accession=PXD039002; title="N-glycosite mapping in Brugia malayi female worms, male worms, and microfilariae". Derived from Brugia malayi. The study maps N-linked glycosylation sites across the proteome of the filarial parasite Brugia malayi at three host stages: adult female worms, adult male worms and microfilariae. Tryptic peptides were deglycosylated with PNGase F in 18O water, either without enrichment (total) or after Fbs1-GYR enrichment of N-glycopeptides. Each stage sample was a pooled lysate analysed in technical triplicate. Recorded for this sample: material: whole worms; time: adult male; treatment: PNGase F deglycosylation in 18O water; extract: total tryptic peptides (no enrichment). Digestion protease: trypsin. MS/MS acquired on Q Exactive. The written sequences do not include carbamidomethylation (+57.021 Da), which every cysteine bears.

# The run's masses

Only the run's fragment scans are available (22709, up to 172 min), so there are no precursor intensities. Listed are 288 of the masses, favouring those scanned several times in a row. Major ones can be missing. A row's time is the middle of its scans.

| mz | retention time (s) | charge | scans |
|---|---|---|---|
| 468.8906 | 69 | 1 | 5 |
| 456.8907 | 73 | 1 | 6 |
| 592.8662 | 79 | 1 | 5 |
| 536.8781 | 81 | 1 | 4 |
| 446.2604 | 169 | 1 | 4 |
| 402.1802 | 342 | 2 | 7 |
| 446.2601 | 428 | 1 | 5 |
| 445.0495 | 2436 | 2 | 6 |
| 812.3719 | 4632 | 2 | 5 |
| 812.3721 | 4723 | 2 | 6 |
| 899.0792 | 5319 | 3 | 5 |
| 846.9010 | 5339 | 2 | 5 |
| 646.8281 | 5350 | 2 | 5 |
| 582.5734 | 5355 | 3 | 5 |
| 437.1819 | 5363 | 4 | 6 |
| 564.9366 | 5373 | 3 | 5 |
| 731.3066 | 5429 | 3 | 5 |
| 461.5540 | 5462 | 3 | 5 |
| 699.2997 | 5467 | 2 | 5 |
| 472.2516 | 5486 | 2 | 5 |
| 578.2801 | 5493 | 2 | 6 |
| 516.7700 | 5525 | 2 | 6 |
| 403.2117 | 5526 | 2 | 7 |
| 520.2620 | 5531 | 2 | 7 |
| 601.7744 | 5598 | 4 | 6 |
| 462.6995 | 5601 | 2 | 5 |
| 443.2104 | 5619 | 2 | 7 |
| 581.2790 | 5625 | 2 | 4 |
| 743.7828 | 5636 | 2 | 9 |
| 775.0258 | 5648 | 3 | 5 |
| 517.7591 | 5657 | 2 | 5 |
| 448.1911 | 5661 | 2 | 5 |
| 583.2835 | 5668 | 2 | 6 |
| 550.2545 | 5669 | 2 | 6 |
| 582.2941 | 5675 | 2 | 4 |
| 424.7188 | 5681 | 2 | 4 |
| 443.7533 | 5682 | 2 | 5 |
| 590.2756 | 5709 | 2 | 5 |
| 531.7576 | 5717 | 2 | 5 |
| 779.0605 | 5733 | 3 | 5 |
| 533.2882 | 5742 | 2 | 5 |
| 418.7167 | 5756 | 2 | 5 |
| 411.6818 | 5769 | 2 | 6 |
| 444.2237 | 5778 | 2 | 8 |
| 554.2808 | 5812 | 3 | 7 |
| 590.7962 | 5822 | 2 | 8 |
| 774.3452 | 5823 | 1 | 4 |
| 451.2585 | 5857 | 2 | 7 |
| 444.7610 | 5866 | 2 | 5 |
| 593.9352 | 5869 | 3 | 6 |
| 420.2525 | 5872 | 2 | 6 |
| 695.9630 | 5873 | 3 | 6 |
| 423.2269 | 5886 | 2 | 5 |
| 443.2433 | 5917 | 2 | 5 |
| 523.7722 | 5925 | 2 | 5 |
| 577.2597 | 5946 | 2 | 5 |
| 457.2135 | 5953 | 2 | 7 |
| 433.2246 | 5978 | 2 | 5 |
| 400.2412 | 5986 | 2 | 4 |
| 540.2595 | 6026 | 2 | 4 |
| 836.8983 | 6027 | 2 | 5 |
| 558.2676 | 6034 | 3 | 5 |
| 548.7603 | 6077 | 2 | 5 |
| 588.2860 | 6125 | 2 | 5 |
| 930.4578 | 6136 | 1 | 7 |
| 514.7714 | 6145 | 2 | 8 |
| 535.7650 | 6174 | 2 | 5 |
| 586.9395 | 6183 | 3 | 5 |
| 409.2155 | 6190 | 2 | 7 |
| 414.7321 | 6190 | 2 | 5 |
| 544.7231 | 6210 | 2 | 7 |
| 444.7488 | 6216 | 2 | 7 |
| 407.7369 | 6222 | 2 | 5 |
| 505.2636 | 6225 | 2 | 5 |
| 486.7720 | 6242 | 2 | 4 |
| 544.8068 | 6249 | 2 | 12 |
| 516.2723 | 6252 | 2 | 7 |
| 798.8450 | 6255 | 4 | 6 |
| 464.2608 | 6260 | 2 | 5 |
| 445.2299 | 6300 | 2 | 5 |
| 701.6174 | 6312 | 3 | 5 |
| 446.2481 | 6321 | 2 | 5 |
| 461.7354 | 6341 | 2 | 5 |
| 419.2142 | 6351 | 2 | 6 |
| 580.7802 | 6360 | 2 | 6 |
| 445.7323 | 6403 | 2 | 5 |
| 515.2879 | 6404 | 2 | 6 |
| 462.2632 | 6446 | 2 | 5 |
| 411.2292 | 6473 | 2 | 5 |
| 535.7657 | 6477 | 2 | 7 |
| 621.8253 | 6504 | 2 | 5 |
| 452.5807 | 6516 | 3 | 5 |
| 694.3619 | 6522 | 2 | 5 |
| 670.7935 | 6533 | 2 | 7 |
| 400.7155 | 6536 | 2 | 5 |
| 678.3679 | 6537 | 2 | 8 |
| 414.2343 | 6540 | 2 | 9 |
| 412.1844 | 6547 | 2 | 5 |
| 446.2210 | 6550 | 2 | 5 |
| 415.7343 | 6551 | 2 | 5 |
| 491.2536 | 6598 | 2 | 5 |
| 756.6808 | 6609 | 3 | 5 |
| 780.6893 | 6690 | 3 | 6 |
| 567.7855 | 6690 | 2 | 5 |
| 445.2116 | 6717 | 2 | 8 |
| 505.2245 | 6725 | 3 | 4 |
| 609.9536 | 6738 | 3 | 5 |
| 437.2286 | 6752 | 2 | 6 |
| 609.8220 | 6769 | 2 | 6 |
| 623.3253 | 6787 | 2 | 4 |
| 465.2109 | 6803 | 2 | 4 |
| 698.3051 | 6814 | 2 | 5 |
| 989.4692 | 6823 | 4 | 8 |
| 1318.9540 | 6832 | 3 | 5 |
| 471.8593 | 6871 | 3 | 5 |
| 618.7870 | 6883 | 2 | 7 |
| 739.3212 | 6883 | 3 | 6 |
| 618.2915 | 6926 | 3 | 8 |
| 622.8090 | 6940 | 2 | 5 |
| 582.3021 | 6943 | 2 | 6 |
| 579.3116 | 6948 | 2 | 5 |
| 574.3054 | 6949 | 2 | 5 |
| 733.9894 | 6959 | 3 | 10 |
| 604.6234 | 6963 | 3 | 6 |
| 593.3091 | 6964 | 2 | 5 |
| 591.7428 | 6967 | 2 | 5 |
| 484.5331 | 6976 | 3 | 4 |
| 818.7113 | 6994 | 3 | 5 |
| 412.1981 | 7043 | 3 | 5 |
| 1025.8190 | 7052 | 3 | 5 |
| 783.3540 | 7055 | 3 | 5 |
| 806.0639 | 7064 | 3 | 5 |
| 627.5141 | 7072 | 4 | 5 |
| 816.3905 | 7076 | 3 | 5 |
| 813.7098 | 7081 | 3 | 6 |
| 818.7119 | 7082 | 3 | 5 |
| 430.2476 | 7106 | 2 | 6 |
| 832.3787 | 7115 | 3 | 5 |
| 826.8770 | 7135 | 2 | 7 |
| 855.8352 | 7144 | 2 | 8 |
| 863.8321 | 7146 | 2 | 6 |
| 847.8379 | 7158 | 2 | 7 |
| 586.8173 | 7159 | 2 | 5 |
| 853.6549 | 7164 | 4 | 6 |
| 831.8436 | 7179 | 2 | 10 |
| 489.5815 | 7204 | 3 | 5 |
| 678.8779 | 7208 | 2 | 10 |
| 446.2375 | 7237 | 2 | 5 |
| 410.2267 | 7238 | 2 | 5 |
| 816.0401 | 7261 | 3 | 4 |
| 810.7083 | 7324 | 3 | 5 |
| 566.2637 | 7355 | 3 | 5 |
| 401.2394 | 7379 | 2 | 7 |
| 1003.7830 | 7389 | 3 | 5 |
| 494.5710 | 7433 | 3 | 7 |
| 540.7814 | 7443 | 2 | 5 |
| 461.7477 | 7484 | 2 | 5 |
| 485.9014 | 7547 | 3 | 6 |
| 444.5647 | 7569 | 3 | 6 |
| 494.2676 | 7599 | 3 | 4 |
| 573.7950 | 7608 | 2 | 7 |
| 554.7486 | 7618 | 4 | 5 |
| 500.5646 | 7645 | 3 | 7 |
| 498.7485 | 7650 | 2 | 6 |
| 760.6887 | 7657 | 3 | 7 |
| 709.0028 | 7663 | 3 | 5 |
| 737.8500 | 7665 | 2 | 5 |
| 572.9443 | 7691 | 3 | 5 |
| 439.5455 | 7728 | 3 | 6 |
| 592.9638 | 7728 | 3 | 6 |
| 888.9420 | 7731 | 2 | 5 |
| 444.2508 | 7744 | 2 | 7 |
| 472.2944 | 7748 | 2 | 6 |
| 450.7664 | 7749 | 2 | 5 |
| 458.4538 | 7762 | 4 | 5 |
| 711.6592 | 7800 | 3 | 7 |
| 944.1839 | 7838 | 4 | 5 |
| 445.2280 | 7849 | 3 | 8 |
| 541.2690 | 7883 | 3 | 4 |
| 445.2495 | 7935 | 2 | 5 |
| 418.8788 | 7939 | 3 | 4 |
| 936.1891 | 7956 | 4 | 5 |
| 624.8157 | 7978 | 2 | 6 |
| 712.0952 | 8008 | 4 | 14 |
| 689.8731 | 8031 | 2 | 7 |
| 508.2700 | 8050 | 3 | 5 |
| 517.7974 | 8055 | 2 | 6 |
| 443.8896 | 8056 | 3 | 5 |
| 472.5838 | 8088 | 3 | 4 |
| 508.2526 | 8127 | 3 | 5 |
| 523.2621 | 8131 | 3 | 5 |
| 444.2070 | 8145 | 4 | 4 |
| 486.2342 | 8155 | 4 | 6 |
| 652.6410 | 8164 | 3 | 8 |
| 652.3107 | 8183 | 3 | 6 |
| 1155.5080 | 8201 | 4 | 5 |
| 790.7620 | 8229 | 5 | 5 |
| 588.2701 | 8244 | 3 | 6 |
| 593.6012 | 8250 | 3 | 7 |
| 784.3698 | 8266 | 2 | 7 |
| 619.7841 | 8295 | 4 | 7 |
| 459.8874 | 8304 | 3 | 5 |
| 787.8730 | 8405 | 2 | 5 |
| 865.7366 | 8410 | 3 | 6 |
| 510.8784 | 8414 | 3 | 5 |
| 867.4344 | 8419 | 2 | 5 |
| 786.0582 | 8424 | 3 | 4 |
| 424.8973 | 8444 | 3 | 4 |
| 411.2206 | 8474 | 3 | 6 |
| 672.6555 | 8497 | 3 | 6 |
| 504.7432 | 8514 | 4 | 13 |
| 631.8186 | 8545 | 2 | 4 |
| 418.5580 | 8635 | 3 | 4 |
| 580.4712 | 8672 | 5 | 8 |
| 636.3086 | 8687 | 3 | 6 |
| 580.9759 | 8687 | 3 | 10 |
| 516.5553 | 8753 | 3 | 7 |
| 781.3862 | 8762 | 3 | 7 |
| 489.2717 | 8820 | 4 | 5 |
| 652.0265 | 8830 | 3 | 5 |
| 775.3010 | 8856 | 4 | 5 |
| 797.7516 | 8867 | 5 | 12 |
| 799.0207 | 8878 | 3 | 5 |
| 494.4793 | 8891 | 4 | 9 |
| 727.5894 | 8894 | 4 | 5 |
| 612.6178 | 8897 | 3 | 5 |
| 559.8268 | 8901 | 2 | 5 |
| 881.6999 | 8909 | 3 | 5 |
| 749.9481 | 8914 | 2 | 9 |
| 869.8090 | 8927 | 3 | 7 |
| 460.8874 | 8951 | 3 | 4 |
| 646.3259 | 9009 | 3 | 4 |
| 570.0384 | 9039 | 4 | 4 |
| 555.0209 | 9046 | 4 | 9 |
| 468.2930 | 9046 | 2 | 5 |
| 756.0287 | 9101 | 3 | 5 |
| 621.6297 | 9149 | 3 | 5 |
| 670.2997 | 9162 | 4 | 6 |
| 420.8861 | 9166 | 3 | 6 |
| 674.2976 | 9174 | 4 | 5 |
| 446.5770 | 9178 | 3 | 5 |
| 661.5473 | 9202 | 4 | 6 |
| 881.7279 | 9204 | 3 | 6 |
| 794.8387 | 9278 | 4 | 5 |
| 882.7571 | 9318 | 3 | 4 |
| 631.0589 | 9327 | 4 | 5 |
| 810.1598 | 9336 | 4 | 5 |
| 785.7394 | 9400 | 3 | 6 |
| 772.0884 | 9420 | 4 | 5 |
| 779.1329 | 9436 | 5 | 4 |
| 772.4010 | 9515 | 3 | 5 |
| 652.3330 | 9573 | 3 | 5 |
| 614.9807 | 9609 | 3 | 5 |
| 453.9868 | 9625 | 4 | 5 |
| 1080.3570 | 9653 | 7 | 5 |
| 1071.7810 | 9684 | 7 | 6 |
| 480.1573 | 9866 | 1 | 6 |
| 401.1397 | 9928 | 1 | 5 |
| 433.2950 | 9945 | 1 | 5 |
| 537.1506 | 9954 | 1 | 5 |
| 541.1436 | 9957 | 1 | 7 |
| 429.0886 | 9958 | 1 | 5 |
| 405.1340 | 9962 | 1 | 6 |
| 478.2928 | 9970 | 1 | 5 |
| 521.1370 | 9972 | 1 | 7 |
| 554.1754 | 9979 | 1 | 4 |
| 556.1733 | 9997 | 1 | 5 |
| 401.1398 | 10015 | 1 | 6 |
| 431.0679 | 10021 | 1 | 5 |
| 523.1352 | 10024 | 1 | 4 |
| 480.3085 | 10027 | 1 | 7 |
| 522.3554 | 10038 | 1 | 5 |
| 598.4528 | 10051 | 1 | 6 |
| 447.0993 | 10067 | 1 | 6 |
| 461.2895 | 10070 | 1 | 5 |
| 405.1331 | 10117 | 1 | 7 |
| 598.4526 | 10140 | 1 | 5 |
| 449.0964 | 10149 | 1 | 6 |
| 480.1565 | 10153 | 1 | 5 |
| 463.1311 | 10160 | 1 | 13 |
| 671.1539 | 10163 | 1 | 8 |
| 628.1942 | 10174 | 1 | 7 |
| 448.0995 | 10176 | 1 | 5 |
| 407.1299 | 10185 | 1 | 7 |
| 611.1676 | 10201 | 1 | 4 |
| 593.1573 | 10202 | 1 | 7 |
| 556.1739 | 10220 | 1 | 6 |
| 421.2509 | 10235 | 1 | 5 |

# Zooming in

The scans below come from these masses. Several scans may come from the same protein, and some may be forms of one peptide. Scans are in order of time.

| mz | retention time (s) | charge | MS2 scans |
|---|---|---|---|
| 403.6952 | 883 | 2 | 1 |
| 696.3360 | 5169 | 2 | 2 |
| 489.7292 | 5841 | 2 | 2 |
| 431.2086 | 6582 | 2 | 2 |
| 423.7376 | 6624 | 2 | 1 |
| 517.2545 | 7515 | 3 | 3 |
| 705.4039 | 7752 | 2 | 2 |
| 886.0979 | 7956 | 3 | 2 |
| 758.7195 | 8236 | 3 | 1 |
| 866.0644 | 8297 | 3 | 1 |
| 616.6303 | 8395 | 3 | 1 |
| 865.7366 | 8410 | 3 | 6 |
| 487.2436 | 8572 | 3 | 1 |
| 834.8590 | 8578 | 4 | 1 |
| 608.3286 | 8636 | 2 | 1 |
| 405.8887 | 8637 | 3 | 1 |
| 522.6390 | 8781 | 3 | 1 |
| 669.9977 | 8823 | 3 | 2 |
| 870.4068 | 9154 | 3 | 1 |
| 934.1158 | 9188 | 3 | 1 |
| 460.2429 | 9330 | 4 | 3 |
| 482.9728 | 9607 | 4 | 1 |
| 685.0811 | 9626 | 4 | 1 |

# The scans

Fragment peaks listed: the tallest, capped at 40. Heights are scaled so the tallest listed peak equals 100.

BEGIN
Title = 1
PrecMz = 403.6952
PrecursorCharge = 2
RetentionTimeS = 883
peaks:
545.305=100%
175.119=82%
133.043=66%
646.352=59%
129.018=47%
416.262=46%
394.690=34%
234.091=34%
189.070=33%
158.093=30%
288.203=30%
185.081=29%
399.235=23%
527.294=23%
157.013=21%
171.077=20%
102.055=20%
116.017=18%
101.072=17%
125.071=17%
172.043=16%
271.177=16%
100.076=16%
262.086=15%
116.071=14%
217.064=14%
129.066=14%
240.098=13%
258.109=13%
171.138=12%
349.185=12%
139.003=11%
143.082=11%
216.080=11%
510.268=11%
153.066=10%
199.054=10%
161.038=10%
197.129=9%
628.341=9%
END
Match: TAGECIR
Chance of being right: 55%
Explained peaks:
y1: 175.119
immonium C(cam): 133.043
p-H2O^2: 394.690
y1-NH3: 158.093
y2: 288.203
immonium E: 102.055
y2-NH3: 271.177

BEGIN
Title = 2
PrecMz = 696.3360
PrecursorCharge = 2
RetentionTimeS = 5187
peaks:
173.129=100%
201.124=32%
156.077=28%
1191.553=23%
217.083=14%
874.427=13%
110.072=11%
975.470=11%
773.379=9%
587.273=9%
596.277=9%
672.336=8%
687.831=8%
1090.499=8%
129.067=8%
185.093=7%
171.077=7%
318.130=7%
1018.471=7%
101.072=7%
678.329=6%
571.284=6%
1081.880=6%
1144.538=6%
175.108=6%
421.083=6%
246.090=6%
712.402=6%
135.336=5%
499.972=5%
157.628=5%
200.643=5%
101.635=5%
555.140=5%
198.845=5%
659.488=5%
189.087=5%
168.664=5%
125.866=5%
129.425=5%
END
Match: TVTDTTTTNTTVH
Chance of being right: 99%
Explained peaks:
a2: 173.129
b2: 201.124
y1: 156.077
y11: 1191.553
int. TD: 217.083
y8: 874.427
immonium H: 110.072
y9: 975.470
y7: 773.379
y11-H2O^2: 587.273
y11^2: 596.277
y6: 672.336
p-NH3^2: 687.831
y10: 1090.499
int. TDT: 318.130
b10-H2O: 1018.471
y5: 571.284
int. TD-CO: 189.087

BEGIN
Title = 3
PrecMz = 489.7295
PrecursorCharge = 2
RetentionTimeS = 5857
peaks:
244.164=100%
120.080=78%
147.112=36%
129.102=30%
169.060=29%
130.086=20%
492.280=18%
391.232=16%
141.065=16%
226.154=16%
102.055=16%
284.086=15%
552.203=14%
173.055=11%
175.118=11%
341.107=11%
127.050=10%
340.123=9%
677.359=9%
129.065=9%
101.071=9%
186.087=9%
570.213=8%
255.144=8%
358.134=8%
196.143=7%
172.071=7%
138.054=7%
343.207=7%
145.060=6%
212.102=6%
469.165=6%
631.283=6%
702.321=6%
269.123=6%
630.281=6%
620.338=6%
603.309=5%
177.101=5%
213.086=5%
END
Match: EGDGQTFPK
Chance of being right: 99%
Explained peaks:
y2: 244.164
immonium F: 120.080
y1: 147.112
y1-H2O: 129.102
b2-H2O: 169.060
y1-NH3: 130.086
y4: 492.280
y3: 391.232
y2-H2O: 226.154
a1: 102.055
b3-H2O: 284.086
int. GD: 173.055
b4-H2O: 341.107
y6: 677.359
immonium Q: 101.071
int. GQ: 186.087
b6-H2O: 570.213
int. GDGQ: 358.134
int. GD-CO: 145.060
b5-H2O: 469.165
y5: 620.338
y5-NH3: 603.309

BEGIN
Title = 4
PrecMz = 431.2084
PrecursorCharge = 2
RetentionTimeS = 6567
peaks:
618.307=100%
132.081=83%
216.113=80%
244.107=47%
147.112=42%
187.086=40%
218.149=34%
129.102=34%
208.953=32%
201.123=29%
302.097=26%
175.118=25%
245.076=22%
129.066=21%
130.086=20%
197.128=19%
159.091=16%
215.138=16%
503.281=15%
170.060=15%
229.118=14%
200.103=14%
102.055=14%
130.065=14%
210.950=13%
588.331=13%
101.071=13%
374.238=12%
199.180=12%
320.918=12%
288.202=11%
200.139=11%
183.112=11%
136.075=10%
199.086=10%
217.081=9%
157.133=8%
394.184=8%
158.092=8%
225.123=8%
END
Match: GWDEGVAK
Chance of being right: 99%
Explained peaks:
y6: 618.307
a2: 216.113
b2: 244.107
y1: 147.112
y2: 218.149
y1-H2O: 129.102
y2-NH3: 201.123
int. DEG: 302.097
int. DE: 245.076
y1-NH3: 130.086
immonium W: 159.091
y5: 503.281
immonium E: 102.055
y4: 374.238
y2-H2O: 200.139
int. DE-CO: 217.081
y7-NH3^2: 394.184

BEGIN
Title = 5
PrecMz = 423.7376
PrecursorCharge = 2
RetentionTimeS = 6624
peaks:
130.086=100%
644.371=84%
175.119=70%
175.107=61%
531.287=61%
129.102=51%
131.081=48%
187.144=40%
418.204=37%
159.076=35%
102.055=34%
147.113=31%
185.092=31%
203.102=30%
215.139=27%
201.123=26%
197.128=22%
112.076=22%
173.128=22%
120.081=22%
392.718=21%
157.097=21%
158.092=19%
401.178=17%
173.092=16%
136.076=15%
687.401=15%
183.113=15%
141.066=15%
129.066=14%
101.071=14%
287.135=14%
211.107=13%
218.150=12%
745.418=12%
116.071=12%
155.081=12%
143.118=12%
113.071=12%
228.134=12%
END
Match: TTLINER
Chance of being right: 98%
Explained peaks:
y5: 644.371
y1: 175.119
a2: 175.107
y4: 531.287
y3: 418.204
immonium E: 102.055
b2-H2O: 185.092
b2: 203.102
y1-NH3: 158.092
y3-NH3: 401.178
y2-NH3: 287.135
y6: 745.418

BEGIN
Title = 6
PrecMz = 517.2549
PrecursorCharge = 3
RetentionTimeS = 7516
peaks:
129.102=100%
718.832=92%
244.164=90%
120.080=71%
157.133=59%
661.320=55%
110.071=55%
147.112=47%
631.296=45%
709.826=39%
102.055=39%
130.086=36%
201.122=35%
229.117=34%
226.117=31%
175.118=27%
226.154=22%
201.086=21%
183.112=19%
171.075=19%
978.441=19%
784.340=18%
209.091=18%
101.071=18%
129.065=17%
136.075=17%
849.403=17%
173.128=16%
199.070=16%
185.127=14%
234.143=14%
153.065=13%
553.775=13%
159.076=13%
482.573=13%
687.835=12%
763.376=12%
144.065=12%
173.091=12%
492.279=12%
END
Relative to scan 3, the neutral mass is about 571.30 Da heavier. Recurring here: scan 3's y1, y2 and y4.
Match: IDTNKEGDGQTFPK
Chance of being right: 99%
Explained peaks:
y1-H2O: 129.102
y13^2: 718.832
y2: 244.164
immonium F: 120.080
y12^2: 661.320
y1: 147.112
y13-H2O^2: 709.826
immonium E: 102.055
y1-NH3: 130.086
a2: 201.122
b2: 229.117
y2-H2O: 226.154
y9: 978.441
immonium Q: 101.071
y8: 849.403
y10^2: 553.775
y4: 492.279

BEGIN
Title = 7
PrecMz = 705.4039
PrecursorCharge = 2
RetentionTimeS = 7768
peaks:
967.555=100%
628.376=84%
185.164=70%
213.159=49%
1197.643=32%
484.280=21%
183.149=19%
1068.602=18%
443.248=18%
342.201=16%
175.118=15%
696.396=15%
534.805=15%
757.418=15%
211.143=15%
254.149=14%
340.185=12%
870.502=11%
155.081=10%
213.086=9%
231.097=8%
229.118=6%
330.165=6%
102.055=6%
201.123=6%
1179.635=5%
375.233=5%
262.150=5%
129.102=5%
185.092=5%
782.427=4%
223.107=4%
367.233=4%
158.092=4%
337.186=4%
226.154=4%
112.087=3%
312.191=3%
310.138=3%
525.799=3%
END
Match: IVETPLEPGVISR
Chance of being right: 99%
Explained peaks:
y9: 967.555
y6: 628.376
a2: 185.164
b2: 213.159
y11: 1197.643
y9^2: 484.280
int. PL-CO: 183.149
y10: 1068.602
b4: 443.248
b3: 342.201
y1: 175.118
p-H2O^2: 696.396
y10^2: 534.805
y7: 757.418
int. PL: 211.143
int. PGV: 254.149
int. PLE: 340.185
y8: 870.502
int. PG: 155.081
int. ET-H2O: 213.086
int. ET: 231.097
int. VE: 229.118
int. VET: 330.165
immonium E: 102.055
int. IS: 201.123
y11-H2O: 1179.635
y3: 375.233
y2: 262.150
b7: 782.427
int. PGVI: 367.233
y1-NH3: 158.092
immonium R-NH3: 112.087
int. TPL: 312.191
y10-H2O^2: 525.799

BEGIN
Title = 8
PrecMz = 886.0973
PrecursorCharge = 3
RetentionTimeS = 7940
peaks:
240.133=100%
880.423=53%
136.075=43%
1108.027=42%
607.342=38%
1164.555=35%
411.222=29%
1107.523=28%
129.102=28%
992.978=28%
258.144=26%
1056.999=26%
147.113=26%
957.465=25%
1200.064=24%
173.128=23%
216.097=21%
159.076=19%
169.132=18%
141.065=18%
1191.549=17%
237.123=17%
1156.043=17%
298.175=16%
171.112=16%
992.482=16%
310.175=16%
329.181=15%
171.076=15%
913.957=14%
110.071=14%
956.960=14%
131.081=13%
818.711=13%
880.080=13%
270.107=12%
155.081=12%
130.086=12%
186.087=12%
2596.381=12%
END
Match: GTVANTEASLEGNYVDKDGQPVTYK
Chance of being right: 90%
Explained peaks:
b3-H2O: 240.133
p-NH3^3: 880.423
immonium Y: 136.075
y20^2 isotope: 1108.027
y5: 607.342
y21^2: 1164.555
y3: 411.222
y20^2: 1107.523
y1-H2O: 129.102
y18^2 isotope: 992.978
b3: 258.144
y19^2: 1056.999
y1: 147.113
y17^2 isotope: 957.465
y22^2: 1200.064
int. NT: 216.097
b2: 159.076
b2-H2O: 141.065
y22-NH3^2: 1191.549
y21-NH3^2: 1156.043
int. PVT: 298.175
int. VA: 171.112
y18^2: 992.482
y2: 310.175
b4: 329.181
y17^2: 956.960
a2: 131.081
p-H2O^3: 880.080
y1-NH3: 130.086
int. AN: 186.087

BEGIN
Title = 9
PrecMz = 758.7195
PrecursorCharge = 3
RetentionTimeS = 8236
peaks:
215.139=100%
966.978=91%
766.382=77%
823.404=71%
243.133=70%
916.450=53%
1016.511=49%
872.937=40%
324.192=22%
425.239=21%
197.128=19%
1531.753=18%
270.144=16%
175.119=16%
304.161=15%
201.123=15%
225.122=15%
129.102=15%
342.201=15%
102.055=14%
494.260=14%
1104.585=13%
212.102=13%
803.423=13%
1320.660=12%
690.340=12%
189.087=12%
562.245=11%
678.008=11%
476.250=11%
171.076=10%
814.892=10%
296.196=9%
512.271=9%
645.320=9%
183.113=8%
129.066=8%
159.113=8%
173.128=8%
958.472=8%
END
Match: EIVTSVNPNSESTLLKEEER
Chance of being right: 99%
Explained peaks:
a2: 215.139
y17^2: 966.978
y13^2: 766.382
y14^2: 823.404
b2: 243.133
y16^2: 916.450
y18^2: 1016.511
y15^2: 872.937
b3-H2O: 324.192
b4-H2O: 425.239
y13: 1531.753
y1: 175.119
y2: 304.161
int. VT: 201.123
b2-H2O: 225.122
b3: 342.201
a1: 102.055
y9: 1104.585
int. NP: 212.102
y6: 803.423
y11: 1320.660
y5: 690.340
int. TS: 189.087
y4: 562.245
y18^3: 678.008
int. TS-H2O: 171.076
y14-NH3^2: 814.892
b5-H2O: 512.271
int. VT-H2O: 183.113
int. VT-CO: 173.128
y17-NH3^2: 958.472

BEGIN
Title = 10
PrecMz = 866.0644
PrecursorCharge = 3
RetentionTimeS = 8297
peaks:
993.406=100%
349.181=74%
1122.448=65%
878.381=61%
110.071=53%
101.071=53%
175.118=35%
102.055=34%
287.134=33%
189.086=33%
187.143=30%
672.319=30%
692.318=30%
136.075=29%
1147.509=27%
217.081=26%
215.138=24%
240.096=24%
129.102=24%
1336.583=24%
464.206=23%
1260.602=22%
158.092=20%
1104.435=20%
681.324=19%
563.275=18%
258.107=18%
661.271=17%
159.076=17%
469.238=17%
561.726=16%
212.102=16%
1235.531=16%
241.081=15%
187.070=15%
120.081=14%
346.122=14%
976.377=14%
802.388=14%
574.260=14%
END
Match: TGQTVTCHYVLTLEN[Deamidated]GEEVDSSR
Chance of being right: 99%
Explained peaks:
y9: 993.406
y3: 349.181
y10: 1122.448
y8: 878.381
immonium H: 110.071
immonium Q: 101.071
y1: 175.118
immonium E: 102.055
b3: 287.134
int. LT-CO: 187.143
b12-H2O^2: 672.319
y6: 692.318
immonium Y: 136.075
b10: 1147.509
int. LT: 215.138
y12: 1336.583
y4: 464.206
b11: 1260.602
y1-NH3: 158.092
y10-H2O: 1104.435
b12^2: 681.324
y5: 563.275
b2: 159.076
b5-H2O: 469.238
y10^2: 561.726
y11: 1235.531
int. GE: 187.070
y9-NH3: 976.377
b14^2: 802.388
b10^2: 574.260

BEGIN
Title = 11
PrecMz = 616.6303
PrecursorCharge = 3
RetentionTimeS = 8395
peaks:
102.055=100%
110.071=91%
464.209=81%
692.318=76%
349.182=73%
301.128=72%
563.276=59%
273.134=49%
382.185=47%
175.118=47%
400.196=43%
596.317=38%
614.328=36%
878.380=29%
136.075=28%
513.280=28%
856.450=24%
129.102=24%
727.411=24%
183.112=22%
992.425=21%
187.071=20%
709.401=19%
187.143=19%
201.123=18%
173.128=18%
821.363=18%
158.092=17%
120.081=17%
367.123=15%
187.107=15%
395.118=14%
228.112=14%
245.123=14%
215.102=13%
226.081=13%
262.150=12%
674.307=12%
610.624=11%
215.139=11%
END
Against scan 10, this peptide measures about 748.30 Da lighter. Shared peaks include that scan's y1, y3, y4, y5, y6 and y8.
Match: HYVLTLENGEEVDSSR
Chance of being right: 99%
Explained peaks:
immonium E: 102.055
immonium H: 110.071
y4: 464.209
y6: 692.318
y3: 349.182
b2: 301.128
y5: 563.276
a2: 273.134
b3-H2O: 382.185
y1: 175.118
b3: 400.196
b5-H2O: 596.317
b5: 614.328
y8: 878.380
immonium Y: 136.075
b4: 513.280
b7: 856.450
b6: 727.411
y9: 992.425
int. GE: 187.071
b6-H2O: 709.401
int. LT-CO: 187.143
y7: 821.363
y1-NH3: 158.092
int. VD-CO: 187.107
y2-NH3: 245.123
int. VD: 215.102
y2: 262.150
y6-H2O: 674.307
p-H2O^3: 610.624
int. LT: 215.139

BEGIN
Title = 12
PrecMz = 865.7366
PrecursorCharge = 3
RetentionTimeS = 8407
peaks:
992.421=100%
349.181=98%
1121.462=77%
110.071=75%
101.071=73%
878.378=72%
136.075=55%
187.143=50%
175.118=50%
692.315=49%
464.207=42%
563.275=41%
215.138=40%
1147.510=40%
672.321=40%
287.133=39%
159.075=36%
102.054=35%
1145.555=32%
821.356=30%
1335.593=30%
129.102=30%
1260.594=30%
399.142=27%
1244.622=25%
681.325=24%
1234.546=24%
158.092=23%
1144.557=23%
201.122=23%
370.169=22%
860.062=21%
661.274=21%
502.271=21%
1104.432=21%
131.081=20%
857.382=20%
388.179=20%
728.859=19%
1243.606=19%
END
Relative to scan 10, this peptide measures about 0.98 Da lighter. The peaks in common include that scan's b11, b12^2, y1, y3, y4, y5, y6 and y8. Shifted by that mass: scan 10's y9 to 992.421, y10 to 1121.462, y11 to 1234.546, y12 to 1335.593.
Match: TGQTVTCHYVLTLENGEEVDSSR
Chance of being right: 99%
Explained peaks:
y9: 992.421
y3: 349.181
y10: 1121.462
immonium H: 110.071
immonium Q: 101.071
y8: 878.378
immonium Y: 136.075
int. LT-CO: 187.143
y1: 175.118
y6: 692.315
y4: 464.207
y5: 563.275
int. LT: 215.138
b10: 1147.510
b12-H2O^2: 672.321
b3: 287.133
b2: 159.075
immonium E: 102.054
y7: 821.356
y12: 1335.593
b11: 1260.594
int. TCH: 399.142
b12^2: 681.325
y11: 1234.546
y1-NH3: 158.092
int. TV: 201.122
b4-H2O: 370.169
p-NH3^3: 860.062
y10-NH3: 1104.432
a2: 131.081
b4: 388.179
b13-H2O^2: 728.859

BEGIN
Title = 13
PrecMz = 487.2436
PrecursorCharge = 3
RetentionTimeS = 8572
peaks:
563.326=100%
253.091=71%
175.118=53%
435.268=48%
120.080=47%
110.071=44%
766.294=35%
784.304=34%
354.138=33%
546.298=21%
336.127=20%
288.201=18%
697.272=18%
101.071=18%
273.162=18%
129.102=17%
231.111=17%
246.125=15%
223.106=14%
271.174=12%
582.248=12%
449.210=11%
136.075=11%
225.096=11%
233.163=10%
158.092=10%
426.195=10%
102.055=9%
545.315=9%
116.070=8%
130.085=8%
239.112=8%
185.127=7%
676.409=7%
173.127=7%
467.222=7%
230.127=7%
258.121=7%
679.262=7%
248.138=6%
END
Match: DHTIDDSIQFIR
Chance of being right: 99%
Explained peaks:
y4: 563.326
b2: 253.091
y1: 175.118
y3: 435.268
immonium F: 120.080
immonium H: 110.071
b7-H2O: 766.294
b7: 784.304
b3: 354.138
y4-NH3: 546.298
b3-H2O: 336.127
y2: 288.201
b6: 697.272
immonium Q: 101.071
y2-NH3: 271.174
b5: 582.248
b4-H2O: 449.210
a2: 225.096
y1-NH3: 158.092
y4-H2O: 545.315
int. HT: 239.112
y5: 676.409
b4: 467.222
b6-H2O: 679.262

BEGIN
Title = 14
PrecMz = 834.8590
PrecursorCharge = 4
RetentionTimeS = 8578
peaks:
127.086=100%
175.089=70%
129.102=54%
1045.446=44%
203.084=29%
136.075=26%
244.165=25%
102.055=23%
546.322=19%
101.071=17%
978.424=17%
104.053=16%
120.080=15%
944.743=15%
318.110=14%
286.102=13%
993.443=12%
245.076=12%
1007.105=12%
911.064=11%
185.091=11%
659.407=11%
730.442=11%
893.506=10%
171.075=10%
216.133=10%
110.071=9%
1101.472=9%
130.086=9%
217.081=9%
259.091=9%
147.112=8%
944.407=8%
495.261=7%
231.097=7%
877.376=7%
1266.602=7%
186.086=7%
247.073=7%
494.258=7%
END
Match: AMDSTTTEVDEKMEDEEEDEEYAISSKPK
Chance of being right: 90%
Explained peaks:
a2: 175.089
y1-H2O: 129.102
y27^3: 1045.446
b2: 203.084
immonium Y: 136.075
y2: 244.165
immonium E: 102.055
y5: 546.322
immonium M: 104.053
y24^3 isotope: 944.743
b3: 318.110
int. DE: 245.076
y26^3: 1007.105
y6: 659.407
y7: 730.442
y8: 893.506
int. SK: 216.133
y1-NH3: 130.086
int. DE-CO: 217.081
int. EE: 259.091
y1: 147.112
y24^3: 944.407
int. TE: 231.097
int. MD: 247.073

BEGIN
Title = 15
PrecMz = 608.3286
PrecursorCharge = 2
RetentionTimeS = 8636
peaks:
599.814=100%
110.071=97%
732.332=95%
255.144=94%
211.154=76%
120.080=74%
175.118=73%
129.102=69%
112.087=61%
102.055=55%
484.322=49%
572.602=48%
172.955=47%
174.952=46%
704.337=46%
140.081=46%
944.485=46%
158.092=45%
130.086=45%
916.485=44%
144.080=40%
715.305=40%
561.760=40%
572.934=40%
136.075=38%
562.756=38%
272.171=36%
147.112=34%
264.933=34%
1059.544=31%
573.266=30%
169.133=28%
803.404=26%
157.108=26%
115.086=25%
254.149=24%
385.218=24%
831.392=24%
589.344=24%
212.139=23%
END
Match: RVEMSEVLPR
Chance of being right: 99%
Explained peaks:
p-NH3^2: 599.814
b6: 732.332
y2-NH3: 255.144
y1: 175.118
immonium R-NH3: 112.087
immonium E: 102.055
y4: 484.322
a6: 704.337
b8: 944.485
y1-NH3: 158.092
a8: 916.485
b6-NH3: 715.305
y2: 272.171
y9: 1059.544
a7: 803.404
y1-H2O: 157.108
b3: 385.218
b7: 831.392

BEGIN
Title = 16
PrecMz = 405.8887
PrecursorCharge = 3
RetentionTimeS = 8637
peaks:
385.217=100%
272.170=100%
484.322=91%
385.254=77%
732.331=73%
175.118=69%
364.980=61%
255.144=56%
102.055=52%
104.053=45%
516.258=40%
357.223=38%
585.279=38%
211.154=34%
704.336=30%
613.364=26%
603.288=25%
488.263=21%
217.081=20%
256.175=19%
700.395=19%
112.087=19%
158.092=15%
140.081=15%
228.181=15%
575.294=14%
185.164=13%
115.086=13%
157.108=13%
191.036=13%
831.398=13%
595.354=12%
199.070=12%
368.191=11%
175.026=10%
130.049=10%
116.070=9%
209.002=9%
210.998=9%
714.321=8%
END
Same neutral mass as scan 15, in a different charge state and at about the same time. Shared peaks include scan 15's b3, b6, b7, y1, y2 and y4.
Match: RVEMSEVLPR
Chance of being right: 99%
Explained peaks:
b3: 385.217
y2: 272.170
y4: 484.322
y3: 385.254
b6: 732.331
y1: 175.118
y2-NH3: 255.144
immonium E: 102.055
immonium M: 104.053
b4: 516.258
a3: 357.223
b5-H2O: 585.279
a6: 704.336
y5: 613.364
b5: 603.288
a4: 488.263
int. SE: 217.081
b2: 256.175
y6: 700.395
immonium R-NH3: 112.087
y1-NH3: 158.092
a2: 228.181
a5: 575.294
y1-H2O: 157.108
b7: 831.398
y5-H2O: 595.354
int. SE-H2O: 199.070
b3-NH3: 368.191
b6-H2O: 714.321

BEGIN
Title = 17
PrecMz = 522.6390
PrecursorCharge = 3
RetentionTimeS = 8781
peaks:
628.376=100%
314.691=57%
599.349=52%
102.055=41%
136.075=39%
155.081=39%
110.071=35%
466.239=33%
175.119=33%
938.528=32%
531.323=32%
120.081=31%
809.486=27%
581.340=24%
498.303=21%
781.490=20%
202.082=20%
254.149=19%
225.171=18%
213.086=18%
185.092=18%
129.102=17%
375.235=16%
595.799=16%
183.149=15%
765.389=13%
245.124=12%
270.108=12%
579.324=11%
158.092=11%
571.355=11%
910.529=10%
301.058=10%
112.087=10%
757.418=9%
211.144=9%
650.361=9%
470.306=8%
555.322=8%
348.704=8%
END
Relative to scan 7, this peptide measures about 156.10 Da heavier. The peaks in common include that scan's y1, y3, y6 and y7. Shifted by that mass: that scan's b3 to 498.303 (b4 here), b4 to 599.349 (b5 here), b7 to 938.528 (b8 here).
Match: RIVETPLEPGVISR
Chance of being right: 99%
Explained peaks:
y6: 628.376
y6^2: 314.691
b5: 599.349
immonium E: 102.055
int. PG: 155.081
y1: 175.119
b8: 938.528
y5: 531.323
b7: 809.486
b5-H2O: 581.340
b4: 498.303
a7: 781.490
int. PGV: 254.149
y3: 375.235
int. PL-CO: 183.149
y2-NH3: 245.124
y1-NH3: 158.092
a5: 571.355
a8: 910.529
immonium R-NH3: 112.087
y7: 757.418
int. PL: 211.144
a4: 470.306
b6^2: 348.704
Probably co-isolated: SNMAVAEVDALSGFR, 3+, precursor 522.92. Ions: b2 202.082, y4 466.239, y5 579.324, y6 650.361, y7 765.389

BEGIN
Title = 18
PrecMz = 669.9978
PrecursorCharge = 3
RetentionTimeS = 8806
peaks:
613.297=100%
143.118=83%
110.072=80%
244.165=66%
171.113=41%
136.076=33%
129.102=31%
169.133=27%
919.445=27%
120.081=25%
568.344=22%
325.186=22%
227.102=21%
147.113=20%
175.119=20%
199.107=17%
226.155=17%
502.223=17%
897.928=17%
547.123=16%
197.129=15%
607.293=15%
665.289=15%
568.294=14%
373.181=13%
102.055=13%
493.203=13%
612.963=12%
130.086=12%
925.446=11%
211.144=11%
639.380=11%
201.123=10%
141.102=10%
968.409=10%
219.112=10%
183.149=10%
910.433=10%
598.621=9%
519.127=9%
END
Match: not identified
Several fragments fit a peptide of similar m/z: RTDEYQSSLEDLANAHR, 3+, precursor 668.98. Ions: y1 175.119, b3 373.181, b4 502.223, y5 568.294, b5 665.289, y8 925.446

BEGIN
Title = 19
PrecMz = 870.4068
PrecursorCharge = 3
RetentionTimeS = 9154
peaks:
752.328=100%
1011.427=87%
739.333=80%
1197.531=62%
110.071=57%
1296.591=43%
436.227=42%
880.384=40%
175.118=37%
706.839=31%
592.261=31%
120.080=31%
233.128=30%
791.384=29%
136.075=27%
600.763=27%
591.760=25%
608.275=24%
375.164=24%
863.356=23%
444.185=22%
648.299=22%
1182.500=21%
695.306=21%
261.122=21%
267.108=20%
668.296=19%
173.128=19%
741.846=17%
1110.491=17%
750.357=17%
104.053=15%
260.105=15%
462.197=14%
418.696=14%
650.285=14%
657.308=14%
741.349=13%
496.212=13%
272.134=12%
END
Match: TQHETAAPYNSIVSVMQGSGDFNR
Chance of being right: 99%
Explained peaks:
y7: 752.328
y9: 1011.427
b7: 739.333
y11: 1197.531
immonium H: 110.071
y12: 1296.591
y3: 436.227
y8: 880.384
y1: 175.118
b13^2: 706.839
b11-H2O^2 isotope: 592.261
immonium F: 120.080
int. PY-CO: 233.128
b15-NH3^2: 791.384
immonium Y: 136.075
b11^2: 600.763
b11-H2O^2: 591.760
y5: 608.275
int. PYN: 375.164
y8-NH3: 863.356
b12-H2O^2: 648.299
b11-H2O: 1182.500
y6: 695.306
int. PY: 261.122
int. HE: 267.108
b6: 668.296
b14-NH3^2: 741.846
y10: 1110.491
b14^2: 750.357
immonium M: 104.053
int. MQ: 260.105
int. PYNS: 462.197
b8^2: 418.696
b6-H2O: 650.285
b12^2: 657.308
b14-H2O^2: 741.349
b4: 496.212
y2-NH3: 272.134

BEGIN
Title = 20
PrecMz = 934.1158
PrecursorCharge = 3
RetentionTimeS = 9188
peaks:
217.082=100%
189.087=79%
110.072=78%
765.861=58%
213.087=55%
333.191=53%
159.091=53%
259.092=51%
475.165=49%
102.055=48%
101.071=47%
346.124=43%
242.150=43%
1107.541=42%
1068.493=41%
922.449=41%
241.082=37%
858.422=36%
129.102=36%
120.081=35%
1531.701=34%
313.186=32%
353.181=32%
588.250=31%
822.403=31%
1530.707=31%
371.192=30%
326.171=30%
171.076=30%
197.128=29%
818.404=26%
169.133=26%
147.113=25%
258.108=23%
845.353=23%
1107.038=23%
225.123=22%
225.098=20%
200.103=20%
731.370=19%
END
Match: SEEEIQEIQALPDIHSYSPVSDWK
Chance of being right: 99%
Explained peaks:
b2: 217.082
a2: 189.087
immonium H: 110.072
y13^2: 765.861
int. PD: 213.087
y2: 333.191
immonium W: 159.091
int. EE: 259.092
b4: 475.165
immonium E: 102.055
immonium Q: 101.071
b3: 346.124
int. IQ: 242.150
y19^2 isotope: 1107.541
y9: 1068.493
int. EE-H2O: 241.082
y1-H2O: 129.102
y13 isotope: 1531.701
int. IQA: 313.186
int. EIQ-H2O: 353.181
b5: 588.250
y14^2: 822.403
y13: 1530.707
int. EIQ: 371.192
int. LPD: 326.171
int. PV: 197.128
y7: 818.404
int. PV-CO: 169.133
y1: 147.113
int. QE: 258.108
b7: 845.353
y19^2: 1107.038
int. HS: 225.098
int. QA: 200.103
y6: 731.370

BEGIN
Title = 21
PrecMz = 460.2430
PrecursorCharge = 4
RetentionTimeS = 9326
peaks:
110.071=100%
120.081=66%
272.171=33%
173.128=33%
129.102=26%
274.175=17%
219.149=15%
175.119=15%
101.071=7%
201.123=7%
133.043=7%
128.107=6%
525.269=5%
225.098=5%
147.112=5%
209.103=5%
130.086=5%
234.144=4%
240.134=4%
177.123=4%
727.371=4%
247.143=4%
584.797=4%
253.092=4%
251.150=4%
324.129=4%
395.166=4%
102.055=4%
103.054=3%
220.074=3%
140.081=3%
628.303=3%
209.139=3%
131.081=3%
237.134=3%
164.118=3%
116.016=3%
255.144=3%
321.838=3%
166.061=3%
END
Match: FVEKEEIHVVADHASK
Chance of being right: 90%
Explained peaks:
immonium H: 110.071
immonium F: 120.081
y1-H2O: 129.102
a2: 219.149
int. DH-CO: 225.098
y1: 147.112
int. HA: 209.103
y1-NH3: 130.086
y2: 234.144
y7: 727.371
b2: 247.143
int. DH: 253.092
int. IH: 251.150
int. ADH: 324.129
int. ADHA: 395.166
immonium E: 102.055
y6: 628.303
int. HV-CO: 209.139
int. HV: 237.134
y9^3: 321.838

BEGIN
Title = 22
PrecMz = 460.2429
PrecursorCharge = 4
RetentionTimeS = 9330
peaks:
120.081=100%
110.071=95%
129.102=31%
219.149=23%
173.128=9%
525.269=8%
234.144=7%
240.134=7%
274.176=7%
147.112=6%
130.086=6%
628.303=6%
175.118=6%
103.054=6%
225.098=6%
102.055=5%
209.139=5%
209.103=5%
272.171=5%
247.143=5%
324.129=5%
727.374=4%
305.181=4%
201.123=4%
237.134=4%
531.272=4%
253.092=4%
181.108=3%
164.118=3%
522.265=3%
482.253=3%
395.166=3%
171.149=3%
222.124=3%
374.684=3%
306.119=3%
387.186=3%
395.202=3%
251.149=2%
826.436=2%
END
The same precursor as scan 21 and at about the same time. Shared peaks include scan 21's b2, y1, y2, y6 and y7.
Match: FVEKEEIHVVADHASK
Chance of being right: 99%
Explained peaks:
immonium F: 120.081
immonium H: 110.071
y1-H2O: 129.102
a2: 219.149
y2: 234.144
y1: 147.112
y1-NH3: 130.086
y6: 628.303
int. DH-CO: 225.098
immonium E: 102.055
int. HV-CO: 209.139
int. HA: 209.103
b2: 247.143
int. ADH: 324.129
y7: 727.374
y3: 305.181
int. HV: 237.134
y14^3: 531.272
int. DH: 253.092
int. HA-CO: 181.108
y9^2: 482.253
int. ADHA: 395.166
int. EKE: 387.186
int. IH: 251.149
y8: 826.436

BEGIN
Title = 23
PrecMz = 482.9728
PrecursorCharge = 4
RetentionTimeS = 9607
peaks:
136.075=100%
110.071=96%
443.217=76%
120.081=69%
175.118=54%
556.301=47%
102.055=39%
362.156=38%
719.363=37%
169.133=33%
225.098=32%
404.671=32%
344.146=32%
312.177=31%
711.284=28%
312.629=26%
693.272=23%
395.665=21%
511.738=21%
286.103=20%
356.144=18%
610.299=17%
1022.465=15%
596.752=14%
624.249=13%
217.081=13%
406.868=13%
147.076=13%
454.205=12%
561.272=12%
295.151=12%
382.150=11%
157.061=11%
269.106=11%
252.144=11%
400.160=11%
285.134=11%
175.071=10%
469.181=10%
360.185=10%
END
Match: SHHFDSPVSSEYIMHR
Chance of being right: 99%
Explained peaks:
immonium Y: 136.075
immonium H: 110.071
y3: 443.217
immonium F: 120.081
y1: 175.118
y4: 556.301
immonium E: 102.055
b3: 362.156
y5: 719.363
b2: 225.098
b7^2: 404.671
b3-H2O: 344.146
y2: 312.177
b6: 711.284
b5^2: 312.629
b6-H2O: 693.272
b7-H2O^2: 395.665
y8^2: 511.738
b6^2: 356.144
y8: 1022.465
b11-H2O^2: 596.752
b5: 624.249
int. SE: 217.081
y10^3: 406.868
int. SS-CO: 147.076
b8^2: 454.205
y9^2: 561.272
y2-NH3: 295.151
int. SS-H2O: 157.061
int. MH: 269.106
int. HFD: 400.160
int. HF: 285.134
int. SS: 175.071
y5^2: 360.185

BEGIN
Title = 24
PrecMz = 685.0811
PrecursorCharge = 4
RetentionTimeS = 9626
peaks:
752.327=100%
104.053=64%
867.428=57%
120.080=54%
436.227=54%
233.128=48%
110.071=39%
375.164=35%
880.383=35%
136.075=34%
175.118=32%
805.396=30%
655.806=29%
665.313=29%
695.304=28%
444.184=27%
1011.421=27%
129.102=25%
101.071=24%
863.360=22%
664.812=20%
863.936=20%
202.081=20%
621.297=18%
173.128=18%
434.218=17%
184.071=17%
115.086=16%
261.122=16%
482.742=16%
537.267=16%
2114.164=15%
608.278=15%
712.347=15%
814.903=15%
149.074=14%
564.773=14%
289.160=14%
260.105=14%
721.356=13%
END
Relative to scan 19, the neutral mass is about 128.10 Da heavier. Shared peaks include scan 19's y1, y3, y5, y6, y7, y8 and y9. Moved by the same mass, divided by the ion's charge: scan 19's b7 to 867.428 (b8 here), b8^2 to 482.742 (b9^2 here), b11^2 to 664.812 (b12^2 here), b12^2 to 721.356 (b13^2 here).
Match: KTQHETAAPYNSIVSVMQGSGDFNR
Chance of being right: 99%
Explained peaks:
y7: 752.327
immonium M: 104.053
b8: 867.428
immonium F: 120.080
y3: 436.227
int. PY-CO: 233.128
immonium H: 110.071
int. PYN: 375.164
y8: 880.383
immonium Y: 136.075
y1: 175.118
b15-H2O^2: 805.396
b12-H2O^2: 655.806
b12^2 isotope: 665.313
y6: 695.304
y9: 1011.421
immonium Q: 101.071
y8-NH3: 863.360
b12^2: 664.812
b16^2: 863.936
int. NS: 202.081
b11^2: 621.297
b8^2: 434.218
int. NS-H2O: 184.071
int. PY: 261.122
b9^2: 482.742
y5: 608.278
b13-H2O^2: 712.347
y2: 289.160
int. MQ: 260.105
b13^2: 721.356

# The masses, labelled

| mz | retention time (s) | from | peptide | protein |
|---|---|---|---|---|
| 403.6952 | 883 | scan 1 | TAGECIR (uncertain) | - |
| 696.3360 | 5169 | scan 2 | TVTDTTTTNTTVH | Bma-pqn-22 |
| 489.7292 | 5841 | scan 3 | EGDGQTFPK | peptidylprolyl isomerase (A0A4E9FIY6) |
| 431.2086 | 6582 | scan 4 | GWDEGVAK | peptidylprolyl isomerase (A0A4E9FIY6) |
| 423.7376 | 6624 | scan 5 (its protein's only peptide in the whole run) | TTLINER | Bma-kars-1 (rests on one peptide) |
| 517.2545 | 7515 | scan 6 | IDTNKEGDGQTFPK | peptidylprolyl isomerase (A0A4E9FIY6) |
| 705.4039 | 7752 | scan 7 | IVETPLEPGVISR | Bma-pqn-22 |
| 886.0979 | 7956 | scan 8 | GTVANTEASLEGNYVDKDGQPVTYK | Bma-pqn-22 |
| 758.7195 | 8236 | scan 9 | EIVTSVNPNSESTLLKEEER | Bma-pqn-22 |
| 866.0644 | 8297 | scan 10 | TGQTVTCHYVLTLEN[Deamidated]GEEVDSSR | peptidylprolyl isomerase (A0A4E9FIY6) |
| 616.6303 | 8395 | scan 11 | HYVLTLENGEEVDSSR | peptidylprolyl isomerase (A0A4E9FIY6) |
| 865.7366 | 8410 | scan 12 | TGQTVTCHYVLTLENGEEVDSSR | peptidylprolyl isomerase (A0A4E9FIY6) |
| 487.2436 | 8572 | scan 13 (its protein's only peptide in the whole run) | DHTIDDSIQFIR | Delta(3,5)-Delta(2,4)-dienoyl-CoA isomerase, mitochondrial (A0A1P6CEJ3) (rests on one peptide) |
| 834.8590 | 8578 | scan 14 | AMDSTTTEVDEKMEDEEEDEEYAISSKPK | BMA-TAG-273, isoform z (A0A1P6CAK3) |
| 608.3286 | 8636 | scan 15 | RVEMSEVLPR | Bma-pqn-22 |
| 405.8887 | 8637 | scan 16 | RVEMSEVLPR | Bma-pqn-22 |
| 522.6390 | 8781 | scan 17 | RIVETPLEPGVISR | Bma-pqn-22 |
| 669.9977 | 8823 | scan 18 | unlabelled | - |
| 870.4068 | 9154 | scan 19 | TQHETAAPYNSIVSVMQGSGDFNR | Bma-pqn-22 |
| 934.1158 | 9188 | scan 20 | SEEEIQEIQALPDIHSYSPVSDWK | Bm10259, isoform a (A0A0I9N5Z9) |
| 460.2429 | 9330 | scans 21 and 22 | FVEKEEIHVVADHASK | BMA-TAG-273, isoform z (A0A1P6CAK3) |
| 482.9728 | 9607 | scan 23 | SHHFDSPVSSEYIMHR | Bm10259, isoform a (A0A0I9N5Z9) |
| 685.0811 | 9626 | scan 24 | KTQHETAAPYNSIVSVMQGSGDFNR | Bma-pqn-22 |

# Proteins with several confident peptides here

- Scans 2, 7, 8, 9, 15, 16, 17, 19 and 24: 8 peptides of BMA-PQN-22 (Bma-pqn-22, A0A4E9ETY6). These scans cover residues 661-720, 722-755 and 766-778 of its 778 residues.
- Scans 3, 4, 6, 10, 11 and 12: 5 peptides of peptidylprolyl isomerase (Bm13740, A0A4E9FIY6). These scans cover residues 27-63 and 81-88 of its 130 residues.
- Scans 14, 21 and 22: 2 peptides of BMA-TAG-273, isoform z (Bm6903, A0A1P6CAK3). These scans cover residues 255-283 and 750-765 of its 796 residues.
- Scans 20 and 23: 2 peptides of Bm10259, isoform a (Bm10259, A0A0I9N5Z9). These scans cover residues 728-751 and 779-794 of its 795 residues.